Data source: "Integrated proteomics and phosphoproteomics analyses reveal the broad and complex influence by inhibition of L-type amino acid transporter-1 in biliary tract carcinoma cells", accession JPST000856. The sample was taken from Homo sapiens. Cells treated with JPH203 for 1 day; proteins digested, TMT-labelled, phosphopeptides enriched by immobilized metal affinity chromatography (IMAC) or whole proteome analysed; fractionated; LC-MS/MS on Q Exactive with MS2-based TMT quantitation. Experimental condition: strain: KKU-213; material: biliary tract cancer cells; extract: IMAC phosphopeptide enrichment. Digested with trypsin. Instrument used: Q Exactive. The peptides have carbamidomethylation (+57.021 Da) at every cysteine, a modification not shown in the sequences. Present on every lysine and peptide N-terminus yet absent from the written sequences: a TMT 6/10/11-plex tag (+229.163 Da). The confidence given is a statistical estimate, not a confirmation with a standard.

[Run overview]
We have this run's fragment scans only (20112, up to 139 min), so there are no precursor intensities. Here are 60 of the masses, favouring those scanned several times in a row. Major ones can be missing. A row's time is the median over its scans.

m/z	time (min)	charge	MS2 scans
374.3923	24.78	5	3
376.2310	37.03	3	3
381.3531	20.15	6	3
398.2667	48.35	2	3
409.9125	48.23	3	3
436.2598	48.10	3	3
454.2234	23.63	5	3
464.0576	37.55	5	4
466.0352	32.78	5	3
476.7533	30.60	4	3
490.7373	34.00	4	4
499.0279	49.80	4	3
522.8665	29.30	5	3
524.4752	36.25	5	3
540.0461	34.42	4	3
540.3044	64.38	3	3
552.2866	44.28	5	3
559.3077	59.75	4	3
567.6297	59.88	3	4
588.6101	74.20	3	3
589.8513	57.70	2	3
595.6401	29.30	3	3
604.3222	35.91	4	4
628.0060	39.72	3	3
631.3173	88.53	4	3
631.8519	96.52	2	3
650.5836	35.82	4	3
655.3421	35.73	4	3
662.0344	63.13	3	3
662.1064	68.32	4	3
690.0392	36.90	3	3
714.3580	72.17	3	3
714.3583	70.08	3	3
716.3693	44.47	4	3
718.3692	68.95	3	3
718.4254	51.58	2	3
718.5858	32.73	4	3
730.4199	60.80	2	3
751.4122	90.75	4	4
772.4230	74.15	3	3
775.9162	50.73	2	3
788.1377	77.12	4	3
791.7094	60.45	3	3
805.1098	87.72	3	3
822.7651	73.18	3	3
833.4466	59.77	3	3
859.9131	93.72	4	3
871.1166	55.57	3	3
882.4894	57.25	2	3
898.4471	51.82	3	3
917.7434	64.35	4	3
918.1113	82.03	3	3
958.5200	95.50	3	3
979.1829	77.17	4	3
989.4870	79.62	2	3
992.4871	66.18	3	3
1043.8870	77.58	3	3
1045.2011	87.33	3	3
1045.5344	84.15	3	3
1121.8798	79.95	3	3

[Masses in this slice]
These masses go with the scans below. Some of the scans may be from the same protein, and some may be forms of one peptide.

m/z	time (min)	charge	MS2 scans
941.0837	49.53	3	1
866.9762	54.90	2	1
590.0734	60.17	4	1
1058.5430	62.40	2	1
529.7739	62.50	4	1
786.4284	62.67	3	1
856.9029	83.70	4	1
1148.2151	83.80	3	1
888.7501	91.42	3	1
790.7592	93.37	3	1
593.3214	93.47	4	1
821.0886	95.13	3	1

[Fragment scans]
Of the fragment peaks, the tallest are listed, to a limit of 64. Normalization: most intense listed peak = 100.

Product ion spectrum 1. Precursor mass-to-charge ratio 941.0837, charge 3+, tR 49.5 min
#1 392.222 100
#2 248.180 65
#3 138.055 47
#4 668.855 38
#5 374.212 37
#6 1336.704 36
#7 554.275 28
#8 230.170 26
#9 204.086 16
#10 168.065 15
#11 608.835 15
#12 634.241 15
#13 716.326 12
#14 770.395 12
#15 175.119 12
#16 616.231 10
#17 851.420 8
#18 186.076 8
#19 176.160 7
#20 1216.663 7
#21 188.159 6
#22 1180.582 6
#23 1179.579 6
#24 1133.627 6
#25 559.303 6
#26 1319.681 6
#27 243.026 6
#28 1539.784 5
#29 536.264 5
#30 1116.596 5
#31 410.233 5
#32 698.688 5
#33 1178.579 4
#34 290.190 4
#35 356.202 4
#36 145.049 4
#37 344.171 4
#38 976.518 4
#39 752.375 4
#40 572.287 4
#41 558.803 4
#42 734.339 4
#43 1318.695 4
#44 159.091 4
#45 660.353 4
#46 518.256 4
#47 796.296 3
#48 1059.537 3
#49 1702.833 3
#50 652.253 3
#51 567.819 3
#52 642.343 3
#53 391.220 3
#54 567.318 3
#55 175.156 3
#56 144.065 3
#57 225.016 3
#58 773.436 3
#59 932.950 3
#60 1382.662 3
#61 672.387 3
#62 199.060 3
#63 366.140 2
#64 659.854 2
Top candidate: GASNLTWR, glycosylated (about 1687 Da of glycan, composition uncertain), taking the precursor as the M+1 isotope peak
Conf.: strong, 90%
Not ruled out: nothing close
Assignments:
- HexNAc fragment oxonium, 138.055
- HexNAc fragment oxonium, 144.065
- W immonium, 159.091
- HexNAc-2H2O oxonium, 168.065
- y1, 175.119
- HexNAc-H2O oxonium, 186.076
- HexNAc oxonium, 204.086
- whole tag, 230.170
- y2-NH3, 344.171
- HexHexNAc oxonium, 366.140
- b4, 559.303
- Y0++, 567.318
- Y0++ M+1, 567.819
- Y1++, 668.855
- b5, 672.387
- Y2++, 770.395
- b6, 773.436
- Y3++, 851.420
- Y0, 1133.627
- Y1, 1336.704
- Y2, 1539.784

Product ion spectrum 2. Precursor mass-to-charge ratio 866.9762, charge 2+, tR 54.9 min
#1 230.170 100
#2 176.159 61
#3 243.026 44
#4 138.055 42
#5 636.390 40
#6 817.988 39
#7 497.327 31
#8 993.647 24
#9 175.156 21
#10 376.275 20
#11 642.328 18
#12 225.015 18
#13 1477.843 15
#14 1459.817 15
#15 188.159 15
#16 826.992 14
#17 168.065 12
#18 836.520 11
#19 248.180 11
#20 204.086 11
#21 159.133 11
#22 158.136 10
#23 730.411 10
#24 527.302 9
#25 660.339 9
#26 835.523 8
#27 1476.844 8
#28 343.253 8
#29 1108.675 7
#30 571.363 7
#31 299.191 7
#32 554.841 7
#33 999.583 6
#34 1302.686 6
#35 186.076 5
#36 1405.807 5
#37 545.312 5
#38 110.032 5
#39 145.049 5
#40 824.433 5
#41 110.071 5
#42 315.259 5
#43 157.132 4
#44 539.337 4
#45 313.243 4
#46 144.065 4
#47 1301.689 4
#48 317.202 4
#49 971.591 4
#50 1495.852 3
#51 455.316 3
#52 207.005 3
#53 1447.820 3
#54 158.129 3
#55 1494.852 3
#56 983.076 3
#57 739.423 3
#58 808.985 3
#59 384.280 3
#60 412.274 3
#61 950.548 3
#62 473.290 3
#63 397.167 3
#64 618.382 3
Top candidate: S[Phospho]LDDKPYK
Conf.: very strong, 99%
Not ruled out: nothing close
Assignments:
- whole tag, 230.170
- y1, 376.275
- b1, 397.167
- b2-H3PO4, 412.274
- y4++, 497.327
- b3-H3PO4, 527.302
- y2, 539.337
- y5++, 554.841
- y3-H2O, 618.382
- y3, 636.390
- b4-H3PO4, 642.328
- precursor-H3PO4++, 817.988
- y4, 993.647
- b5-H3PO4, 999.583
- y5, 1108.675

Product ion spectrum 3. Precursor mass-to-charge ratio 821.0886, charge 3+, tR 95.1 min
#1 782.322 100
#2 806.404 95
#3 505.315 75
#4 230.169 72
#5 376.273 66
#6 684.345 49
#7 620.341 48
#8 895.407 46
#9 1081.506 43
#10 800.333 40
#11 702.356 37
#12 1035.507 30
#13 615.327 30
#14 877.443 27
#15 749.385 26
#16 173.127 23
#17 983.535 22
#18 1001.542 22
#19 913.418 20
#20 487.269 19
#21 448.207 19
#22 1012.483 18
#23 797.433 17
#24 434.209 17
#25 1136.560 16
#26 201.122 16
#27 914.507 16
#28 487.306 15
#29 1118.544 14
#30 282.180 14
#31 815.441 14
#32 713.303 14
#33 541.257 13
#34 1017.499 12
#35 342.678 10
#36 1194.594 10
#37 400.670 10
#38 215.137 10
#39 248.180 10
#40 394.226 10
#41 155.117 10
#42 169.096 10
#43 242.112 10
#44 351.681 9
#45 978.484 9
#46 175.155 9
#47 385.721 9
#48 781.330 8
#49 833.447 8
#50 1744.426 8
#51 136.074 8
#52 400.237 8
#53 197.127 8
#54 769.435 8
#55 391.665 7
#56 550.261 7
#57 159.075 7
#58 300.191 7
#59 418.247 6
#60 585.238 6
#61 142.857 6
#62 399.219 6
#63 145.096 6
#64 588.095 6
Top candidate: STS[Phospho]QSIVSLLTGTAGEDEK
Conf.: strong, 90%
Not ruled out: ST[Phospho]SQSIVSLLTGTAGEDEK, very weak, 5%
Localization is not certain.
Assignments (first sequence):
- int TG, 159.075
- int SI-CO, 173.127
- int LT-H2O, 197.127
- int SI, 201.122
- int LT, 215.137
- whole tag, 230.169
- int SIV-H2O, 282.180
- int SIV, 300.191
- y1, 376.273
- b2-H2O, 400.237
- b2, 418.247
- b3-H3PO4, 487.269
- y2-H2O, 487.306
- y2, 505.315
- b3, 585.238
- b4-H3PO4, 615.327
- y3, 620.341
- b5-H3PO4, 702.356
- b4, 713.303
- y4, 749.385
- b5-H2O, 782.322
- b5, 800.333
- y5, 806.404
- b6-H3PO4, 815.441
- y6, 877.443
- b6-H2O, 895.407
- b6, 913.418
- b7-H3PO4, 914.507
- y7, 978.484
- b8-H3PO4, 1001.542
- b7, 1012.483
- y8-H2O, 1017.499
- y8, 1035.507
- b8-H2O, 1081.506
- y9-H2O, 1118.544
- y9, 1136.560
- b9-H2O, 1194.594

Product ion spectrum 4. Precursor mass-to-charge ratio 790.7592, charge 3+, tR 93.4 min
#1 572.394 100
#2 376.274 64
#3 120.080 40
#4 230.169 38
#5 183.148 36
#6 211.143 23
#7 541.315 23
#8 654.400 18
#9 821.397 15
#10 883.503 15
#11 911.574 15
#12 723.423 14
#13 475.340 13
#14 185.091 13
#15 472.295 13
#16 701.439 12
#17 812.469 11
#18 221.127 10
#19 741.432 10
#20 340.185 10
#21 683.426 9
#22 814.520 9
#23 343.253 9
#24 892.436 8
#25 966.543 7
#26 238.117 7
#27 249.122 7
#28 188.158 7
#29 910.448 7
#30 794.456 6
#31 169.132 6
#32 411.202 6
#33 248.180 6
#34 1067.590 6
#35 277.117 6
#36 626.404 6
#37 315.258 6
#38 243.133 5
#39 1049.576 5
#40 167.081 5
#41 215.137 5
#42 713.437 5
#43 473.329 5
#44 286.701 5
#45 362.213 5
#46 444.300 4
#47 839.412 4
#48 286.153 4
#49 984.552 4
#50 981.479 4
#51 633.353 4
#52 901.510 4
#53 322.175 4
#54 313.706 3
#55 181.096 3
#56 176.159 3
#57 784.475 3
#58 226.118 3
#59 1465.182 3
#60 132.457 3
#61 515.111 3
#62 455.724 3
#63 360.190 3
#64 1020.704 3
Top candidate: LES[Phospho]LSAATTFEPLEPVK
Conf.: very strong, 99%
Not ruled out: nothing close
Assignments:
- F immonium, 120.080
- int PL-CO, 183.148
- int PL, 211.143
- int LE-CO, 215.137
- int TF-CO, 221.127
- whole tag, 230.169
- int LE, 243.133
- int TF, 249.122
- int FE, 277.117
- y3++, 286.701
- a1, 315.258
- int EPL-H2O, 322.175
- int EPL, 340.185
- b1, 343.253
- y1, 376.274
- a2, 444.300
- b2, 472.295
- y2, 475.340
- b3-H3PO4, 541.315
- y3, 572.394
- b4-H3PO4, 654.400
- y4-H2O, 683.426
- y4, 701.439
- b5-H3PO4, 741.432
- b6-H3PO4, 812.469
- y5, 814.520
- b5-H2O, 821.397
- b5, 839.412
- b7-H3PO4, 883.503
- b6-H2O, 892.436
- b6, 910.448
- y6, 911.574
- b7, 981.479
- b8-H3PO4, 984.552

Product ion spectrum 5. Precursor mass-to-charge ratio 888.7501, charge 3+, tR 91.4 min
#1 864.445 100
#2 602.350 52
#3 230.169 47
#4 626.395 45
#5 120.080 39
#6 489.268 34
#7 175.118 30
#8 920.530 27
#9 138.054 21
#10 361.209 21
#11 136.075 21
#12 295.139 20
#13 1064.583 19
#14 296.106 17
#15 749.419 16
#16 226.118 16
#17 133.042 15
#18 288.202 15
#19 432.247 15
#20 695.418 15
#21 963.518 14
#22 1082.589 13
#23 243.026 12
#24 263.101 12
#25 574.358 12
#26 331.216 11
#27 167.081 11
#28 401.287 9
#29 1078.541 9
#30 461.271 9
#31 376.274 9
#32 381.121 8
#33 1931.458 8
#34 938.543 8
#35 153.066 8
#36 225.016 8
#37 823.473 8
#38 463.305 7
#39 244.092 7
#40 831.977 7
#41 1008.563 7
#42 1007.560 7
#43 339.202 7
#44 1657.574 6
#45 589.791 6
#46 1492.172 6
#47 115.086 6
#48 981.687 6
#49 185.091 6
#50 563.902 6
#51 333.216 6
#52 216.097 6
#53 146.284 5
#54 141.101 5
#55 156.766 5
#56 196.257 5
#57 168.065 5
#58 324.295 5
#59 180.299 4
Top candidate: MAGIFDVNTCYGSPQS[Phospho]PQLIR at M+1
Conf.: moderate, 80%
Not ruled out: MAGIFDVN[Deamidated]T[Phospho]CYGSPQSPQLIR, very weak, 15%
Assignments (first sequence):
- F immonium, 120.080
- C(cam) immonium, 133.042
- Y immonium, 136.075
- int SP-H2O, 167.081
- y1, 175.118
- int SP, 185.091
- int NT, 216.097
- int PQ, 226.118
- whole tag, 230.169
- int FD, 263.101
- y2, 288.202
- a1, 333.216
- int PQL, 339.202
- b1, 361.209
- int CYG, 381.121
- y3, 401.287
- b2, 432.247
- a3, 461.271
- b3, 489.268
- a4, 574.358
- b4, 602.350
- y5, 626.395
- y6-H3PO4, 695.418
- b5, 749.419
- y7-H3PO4, 823.473
- b6, 864.445
- y8-H3PO4, 920.530
- b7, 963.518
- y9-H3PO4, 1007.560
- y9-H3PO4 M+1, 1008.563
- y10-H3PO4, 1064.583

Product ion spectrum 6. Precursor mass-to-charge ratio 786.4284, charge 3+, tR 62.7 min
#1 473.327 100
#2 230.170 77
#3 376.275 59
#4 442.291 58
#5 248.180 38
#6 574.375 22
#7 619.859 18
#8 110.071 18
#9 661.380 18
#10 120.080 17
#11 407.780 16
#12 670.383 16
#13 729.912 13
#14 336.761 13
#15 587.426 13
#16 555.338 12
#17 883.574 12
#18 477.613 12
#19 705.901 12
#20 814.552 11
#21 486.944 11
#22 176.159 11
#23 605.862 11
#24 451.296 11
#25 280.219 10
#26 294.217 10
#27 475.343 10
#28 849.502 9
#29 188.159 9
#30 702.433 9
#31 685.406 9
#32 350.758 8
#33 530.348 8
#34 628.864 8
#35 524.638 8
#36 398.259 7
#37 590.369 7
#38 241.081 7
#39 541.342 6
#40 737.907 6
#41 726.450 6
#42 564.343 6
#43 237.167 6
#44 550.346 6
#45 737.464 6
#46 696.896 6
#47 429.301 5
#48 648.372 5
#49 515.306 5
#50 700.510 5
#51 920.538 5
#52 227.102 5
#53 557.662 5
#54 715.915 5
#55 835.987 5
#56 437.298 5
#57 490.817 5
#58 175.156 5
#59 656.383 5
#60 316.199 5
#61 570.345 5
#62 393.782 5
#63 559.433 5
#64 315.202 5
Top candidate: KLNS[Phospho]PEETAFQTPK
Conf.: very strong, 99%
Not ruled out: nothing close
Assignments:
- F immonium, 120.080
- int PE, 227.102
- whole tag, 230.170
- y2++, 237.167
- b1++, 294.217
- b2++, 350.758
- y1, 376.275
- b3++, 407.780
- b4-H3PO4++, 442.291
- y2, 473.327
- b5-H3PO4++, 490.817
- b6-H3PO4++, 555.338
- a1, 559.433
- y3, 574.375
- b1, 587.426
- b7-H3PO4++, 619.859
- b8-H3PO4++, 670.383
- y4-NH3, 685.406
- b2, 700.510
- y4, 702.433
- b9-H3PO4++, 705.901
- b3, 814.552
- y5, 849.502
- b4-H3PO4, 883.574
- y6, 920.538

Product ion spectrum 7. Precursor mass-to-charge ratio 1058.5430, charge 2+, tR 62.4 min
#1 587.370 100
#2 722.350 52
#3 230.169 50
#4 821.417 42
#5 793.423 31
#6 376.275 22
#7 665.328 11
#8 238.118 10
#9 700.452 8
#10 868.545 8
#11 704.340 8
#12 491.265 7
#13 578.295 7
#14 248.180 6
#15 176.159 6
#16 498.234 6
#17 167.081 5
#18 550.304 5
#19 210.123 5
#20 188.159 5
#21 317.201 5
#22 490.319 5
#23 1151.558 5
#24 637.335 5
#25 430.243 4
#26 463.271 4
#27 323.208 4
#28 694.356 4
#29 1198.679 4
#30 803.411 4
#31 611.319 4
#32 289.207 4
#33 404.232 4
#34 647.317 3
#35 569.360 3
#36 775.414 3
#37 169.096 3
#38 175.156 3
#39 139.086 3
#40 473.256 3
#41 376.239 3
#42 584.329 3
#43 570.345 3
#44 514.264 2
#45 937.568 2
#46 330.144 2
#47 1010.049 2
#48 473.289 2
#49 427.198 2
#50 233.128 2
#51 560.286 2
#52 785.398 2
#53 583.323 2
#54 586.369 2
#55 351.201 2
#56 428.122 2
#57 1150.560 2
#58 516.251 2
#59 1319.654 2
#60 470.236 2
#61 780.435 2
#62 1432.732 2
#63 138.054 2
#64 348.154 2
Top candidate: SSSSSGVPYS[Phospho]PAIPNK
Conf.: very strong, 99%
Not ruled out: nothing close
Assignments:
- int PA, 169.096
- whole tag, 230.169
- a1, 289.207
- b1, 317.201
- a2, 376.239
- y1, 376.275
- b2, 404.232
- int PYS[Phospho], 428.122
- a3, 463.271
- b3-H2O, 473.256
- y2-NH3, 473.289
- y2, 490.319
- b3, 491.265
- a4, 550.304
- b4-H2O, 560.286
- y3-H2O, 569.360
- y3-NH3, 570.345
- b4, 578.295
- y3, 587.370
- a5, 637.335
- b5-H2O, 647.317
- b5, 665.328
- a6, 694.356
- y4, 700.452
- b6-H2O, 704.340
- b6, 722.350
- a7, 793.423
- b7-H2O, 803.411
- b7, 821.417
- y6, 868.545
- y7-H3PO4, 937.568
- b10-H3PO4, 1150.560

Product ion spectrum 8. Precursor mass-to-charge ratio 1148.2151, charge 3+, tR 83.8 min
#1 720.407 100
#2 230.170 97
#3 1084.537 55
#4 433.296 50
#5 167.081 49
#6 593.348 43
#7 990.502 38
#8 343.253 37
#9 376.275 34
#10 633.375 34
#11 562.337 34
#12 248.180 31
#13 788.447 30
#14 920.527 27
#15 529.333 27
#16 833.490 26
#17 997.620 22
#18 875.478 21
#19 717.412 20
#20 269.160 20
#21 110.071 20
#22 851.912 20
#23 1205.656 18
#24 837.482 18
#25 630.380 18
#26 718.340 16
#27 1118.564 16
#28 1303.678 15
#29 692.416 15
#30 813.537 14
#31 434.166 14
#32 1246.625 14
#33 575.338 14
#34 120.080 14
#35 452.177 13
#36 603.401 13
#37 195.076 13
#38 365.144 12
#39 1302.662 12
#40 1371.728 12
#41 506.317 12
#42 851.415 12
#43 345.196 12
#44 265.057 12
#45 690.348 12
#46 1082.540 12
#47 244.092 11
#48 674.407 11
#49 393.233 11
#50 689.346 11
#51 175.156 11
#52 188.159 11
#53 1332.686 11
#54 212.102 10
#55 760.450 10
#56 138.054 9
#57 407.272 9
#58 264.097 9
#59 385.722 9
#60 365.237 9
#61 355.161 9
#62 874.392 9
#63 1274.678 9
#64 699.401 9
Top candidate: LWTSASDQQM[Oxidation]TEFSNPS[Phospho]PSTSISAEGK at M+2
Conf.: strong, 90%
Not ruled out: nothing close
Assignments:
- F immonium, 120.080
- int NP, 212.102
- whole tag, 230.170
- int DQ, 244.092
- int PS[Phospho], 265.057
- b1, 343.253
- y1, 376.275
- y2, 433.296
- b2, 529.333
- y3, 562.337
- b3, 630.380
- y4, 633.375
- b4-H2O, 699.401
- b4, 717.412
- y5, 720.407
- a5, 760.450
- b5, 788.447
- y6, 833.490
- b6, 875.478
- y7, 920.527
- b7, 990.502
- b8, 1118.564
- y10, 1205.656
- b9, 1246.625
- y11-H3PO4, 1274.678
- y12-H3PO4, 1371.728

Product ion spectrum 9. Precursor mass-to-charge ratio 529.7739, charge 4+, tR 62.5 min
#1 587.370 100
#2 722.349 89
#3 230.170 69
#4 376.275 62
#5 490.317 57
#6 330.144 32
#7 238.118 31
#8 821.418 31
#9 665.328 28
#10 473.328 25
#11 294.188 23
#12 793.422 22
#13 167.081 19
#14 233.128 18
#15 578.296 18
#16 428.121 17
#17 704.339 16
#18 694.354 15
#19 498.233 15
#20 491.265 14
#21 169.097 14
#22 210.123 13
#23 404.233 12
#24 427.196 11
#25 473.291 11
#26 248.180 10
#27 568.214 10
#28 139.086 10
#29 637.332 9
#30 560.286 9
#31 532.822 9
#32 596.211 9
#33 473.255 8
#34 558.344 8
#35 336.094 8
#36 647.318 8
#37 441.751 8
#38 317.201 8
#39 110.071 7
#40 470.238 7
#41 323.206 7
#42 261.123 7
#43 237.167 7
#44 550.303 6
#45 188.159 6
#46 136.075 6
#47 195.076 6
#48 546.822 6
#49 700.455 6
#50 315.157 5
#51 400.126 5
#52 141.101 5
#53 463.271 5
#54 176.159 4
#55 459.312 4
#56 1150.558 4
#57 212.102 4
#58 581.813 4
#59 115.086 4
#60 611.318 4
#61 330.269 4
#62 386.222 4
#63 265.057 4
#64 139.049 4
Same neutral mass as scan 7, in a different charge state and at about the same time. The peaks in common include scan 7's b4, b5, b6, b7, y1, y2, y3 and y4.
Top candidate: SSSSSGVPYS[Phospho]PAIPNK
Conf.: very strong, 98%
Not ruled out: nothing close
Assignments:
- Y immonium, 136.075
- int PA-CO, 141.101
- int PA, 169.097
- int PN, 212.102
- whole tag, 230.170
- int PY-CO, 233.128
- int PY, 261.123
- int S[Phospho]P, 265.057
- y3++, 294.188
- b1, 317.201
- int S[Phospho]PA, 336.094
- y1, 376.275
- b2-H2O, 386.222
- b2, 404.233
- int PYS[Phospho], 428.121
- a3, 463.271
- b3-H2O, 473.255
- y2-NH3, 473.291
- y2, 490.317
- b3, 491.265
- a4, 550.303
- b4-H2O, 560.286
- b4, 578.296
- y3, 587.370
- int PYS[Phospho]PA, 596.211
- a5, 637.332
- b5-H2O, 647.318
- b5, 665.328
- a6, 694.354
- y4, 700.455
- b6-H2O, 704.339
- b6, 722.349
- a7, 793.422
- b7, 821.418
- b10-H3PO4, 1150.558

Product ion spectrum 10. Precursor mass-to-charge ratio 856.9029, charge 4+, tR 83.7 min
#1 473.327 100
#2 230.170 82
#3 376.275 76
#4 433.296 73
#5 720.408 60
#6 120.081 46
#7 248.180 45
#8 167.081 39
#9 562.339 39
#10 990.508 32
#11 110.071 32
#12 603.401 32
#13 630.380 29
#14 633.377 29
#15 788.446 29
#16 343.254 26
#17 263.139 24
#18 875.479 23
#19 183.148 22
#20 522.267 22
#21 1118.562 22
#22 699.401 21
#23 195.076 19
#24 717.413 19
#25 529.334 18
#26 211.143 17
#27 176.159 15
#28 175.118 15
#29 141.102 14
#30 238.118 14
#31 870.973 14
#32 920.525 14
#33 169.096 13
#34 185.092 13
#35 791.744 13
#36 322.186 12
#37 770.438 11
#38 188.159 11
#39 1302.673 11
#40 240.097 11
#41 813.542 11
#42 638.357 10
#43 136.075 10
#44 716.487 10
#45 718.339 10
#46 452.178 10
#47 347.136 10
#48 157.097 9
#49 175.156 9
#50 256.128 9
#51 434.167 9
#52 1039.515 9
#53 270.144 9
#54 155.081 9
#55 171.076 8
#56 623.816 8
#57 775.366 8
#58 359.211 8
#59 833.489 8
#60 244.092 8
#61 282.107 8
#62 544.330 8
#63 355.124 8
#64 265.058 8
Top candidate: LWTSASDQQMTEFSNPS[Phospho]PSTSISAEGK
Conf.: weak, 55%
Not ruled out: LWTSASDQQMT[Phospho]EFSNPSPSTSISAEGK, very weak, 15%; LWTSASDQQMTEFS[Phospho]NPSPSTSISAEGK, very weak, 15%; LWTSASDQQMTEFSNPSPS[Phospho]TSISAEGK, very weak, 10%
Localization is not certain.
Assignments (first sequence):
- F immonium, 120.081
- int PS-CO, 157.097
- int PS-H2O, 167.081
- int PS, 185.092
- whole tag, 230.170
- int DQ, 244.092
- int PS[Phospho], 265.058
- b1, 343.254
- y1, 376.275
- y2, 433.296
- b2, 529.334
- y3-H2O, 544.330
- y3, 562.339
- b3, 630.380
- y4, 633.377
- b4-H2O, 699.401
- b4, 717.413
- y5, 720.408
- b5-H2O, 770.438
- b5, 788.446
- y6, 833.489
- b6, 875.479
- y7, 920.525
- b7, 990.508
- b8, 1118.562

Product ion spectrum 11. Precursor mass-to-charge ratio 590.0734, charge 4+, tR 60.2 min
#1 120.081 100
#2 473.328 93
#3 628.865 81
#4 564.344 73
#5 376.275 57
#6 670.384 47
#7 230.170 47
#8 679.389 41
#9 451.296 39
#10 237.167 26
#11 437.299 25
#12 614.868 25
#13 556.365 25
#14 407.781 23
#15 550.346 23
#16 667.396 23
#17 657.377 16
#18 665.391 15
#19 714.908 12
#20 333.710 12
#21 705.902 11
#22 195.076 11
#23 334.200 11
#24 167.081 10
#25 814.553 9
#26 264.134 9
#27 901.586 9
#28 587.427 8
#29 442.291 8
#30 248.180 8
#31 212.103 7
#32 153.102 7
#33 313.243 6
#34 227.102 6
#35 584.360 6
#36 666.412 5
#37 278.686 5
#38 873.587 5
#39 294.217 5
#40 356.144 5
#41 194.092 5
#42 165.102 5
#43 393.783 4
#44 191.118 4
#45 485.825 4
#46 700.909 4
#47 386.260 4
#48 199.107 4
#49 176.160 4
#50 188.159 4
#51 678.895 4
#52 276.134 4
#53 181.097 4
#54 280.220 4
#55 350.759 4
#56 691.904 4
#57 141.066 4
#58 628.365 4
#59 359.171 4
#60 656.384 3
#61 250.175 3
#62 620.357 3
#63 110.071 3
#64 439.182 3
Same neutral mass as scan 6, at another charge, but 2 min earlier. A modification may sit on another residue here, which would move the fragments between the two sites. The peaks in common include that scan's b1, b1++, b2++, b3, b3++, y1, y2 and y2++.
Top candidate: KLNSPEETAFQT[Phospho]PK
Conf.: very strong, 99%
Not ruled out: nothing close
Assignments:
- F immonium, 120.081
- int PE-CO, 199.107
- int PE, 227.102
- whole tag, 230.170
- y2++, 237.167
- int FQ, 276.134
- y3-H3PO4++, 278.686
- b1++, 294.217
- b2++, 350.759
- int PEE, 356.144
- y1, 376.275
- b3++, 407.781
- b4-H2O++, 442.291
- b4++, 451.296
- y2, 473.328
- y3-H3PO4, 556.365
- b6++, 564.344
- b1, 587.427
- b7-NH3++, 620.357
- b7++, 628.865
- b8-H2O++, 670.384
- b8++, 679.389
- b9-H2O++, 705.902
- b9++, 714.908
- b3, 814.553
- a4, 873.587
- b4, 901.586

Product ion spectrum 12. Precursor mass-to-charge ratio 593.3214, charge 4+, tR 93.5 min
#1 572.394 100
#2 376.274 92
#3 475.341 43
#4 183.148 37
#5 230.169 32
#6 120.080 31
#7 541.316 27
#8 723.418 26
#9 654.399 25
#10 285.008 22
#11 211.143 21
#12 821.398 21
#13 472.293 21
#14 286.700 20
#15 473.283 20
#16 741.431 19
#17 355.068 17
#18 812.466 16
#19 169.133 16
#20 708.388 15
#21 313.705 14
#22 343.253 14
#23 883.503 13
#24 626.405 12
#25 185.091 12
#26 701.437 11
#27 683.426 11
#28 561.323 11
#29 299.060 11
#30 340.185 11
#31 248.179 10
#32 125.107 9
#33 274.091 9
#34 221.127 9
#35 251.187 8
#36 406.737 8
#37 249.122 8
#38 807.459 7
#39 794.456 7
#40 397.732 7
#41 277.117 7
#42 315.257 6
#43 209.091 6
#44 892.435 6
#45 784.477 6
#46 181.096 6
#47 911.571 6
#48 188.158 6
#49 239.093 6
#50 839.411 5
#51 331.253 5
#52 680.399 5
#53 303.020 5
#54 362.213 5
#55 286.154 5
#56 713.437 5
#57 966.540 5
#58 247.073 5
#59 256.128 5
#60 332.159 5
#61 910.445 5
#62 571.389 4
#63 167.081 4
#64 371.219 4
The same neutral mass as scan 4, at another charge and at about the same time. Recurring here: scan 4's b5, b6, y1, y2, y3, y3++, y4 and y6.
Top candidate: LES[Phospho]LSAATTFEPLEPVK
Conf.: very strong, 99%
Not ruled out: nothing close
Assignments:
- F immonium, 120.080
- int PL-CO, 183.148
- int PL, 211.143
- int TF-CO, 221.127
- whole tag, 230.169
- int TF, 249.122
- int FE, 277.117
- y3++, 286.700
- a1, 315.257
- int EPL, 340.185
- b1, 343.253
- y1, 376.274
- b2, 472.293
- y2, 475.341
- b3-H3PO4, 541.316
- y3, 572.394
- b4-H3PO4, 654.399
- y4-H2O, 683.426
- y4, 701.437
- b5-H3PO4, 741.431
- b6-H3PO4, 812.466
- b5-H2O, 821.398
- b5, 839.411
- b7-H3PO4, 883.503
- b6-H2O, 892.435
- b6, 910.445
- y6, 911.571

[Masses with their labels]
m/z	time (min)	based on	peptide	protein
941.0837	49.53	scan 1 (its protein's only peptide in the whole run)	GASNLTWR plus an N-glycan near 1687 Da; its composition is open, taking the precursor as the M+1 isotope peak	GNS (rests on one peptide)
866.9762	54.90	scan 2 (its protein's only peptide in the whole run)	S[Phospho]LDDKPYK	ZNF22 (rests on one peptide)
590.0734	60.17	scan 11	KLNSPEETAFQT[Phospho]PK	NDC1
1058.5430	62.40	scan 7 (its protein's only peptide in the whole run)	SSSSSGVPYS[Phospho]PAIPNK	EXOC7 (rests on one peptide)
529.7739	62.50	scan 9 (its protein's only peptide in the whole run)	SSSSSGVPYS[Phospho]PAIPNK	EXOC7 (rests on one peptide)
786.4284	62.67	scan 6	KLNS[Phospho]PEETAFQTPK	NDC1
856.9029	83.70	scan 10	LWTSASDQQMTEFSNPS[Phospho]PSTSISAEGK (site uncertain)	NDC1
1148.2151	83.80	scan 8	LWTSASDQQM[Oxidation]TEFSNPS[Phospho]PSTSISAEGK at M+2	NDC1
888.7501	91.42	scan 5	MAGIFDVNTCYGSPQS[Phospho]PQLIR at M+1 (modification uncertain)	NDC1
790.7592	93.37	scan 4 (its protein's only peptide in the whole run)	LES[Phospho]LSAATTFEPLEPVK	NUP93 (rests on one peptide)
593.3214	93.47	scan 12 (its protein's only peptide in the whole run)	LES[Phospho]LSAATTFEPLEPVK	NUP93 (rests on one peptide)
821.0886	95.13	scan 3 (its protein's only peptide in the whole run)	STS[Phospho]QSIVSLLTGTAGEDEK (site uncertain)	USP43 (rests on one peptide)

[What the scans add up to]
- Scans 5, 6, 8, 10 and 11: 3 peptides of Nucleoporin NDC1 (NDC1, Q9BTX1). These scans cover residues 403-416, 459-479 and 484-510 of its 674 residues.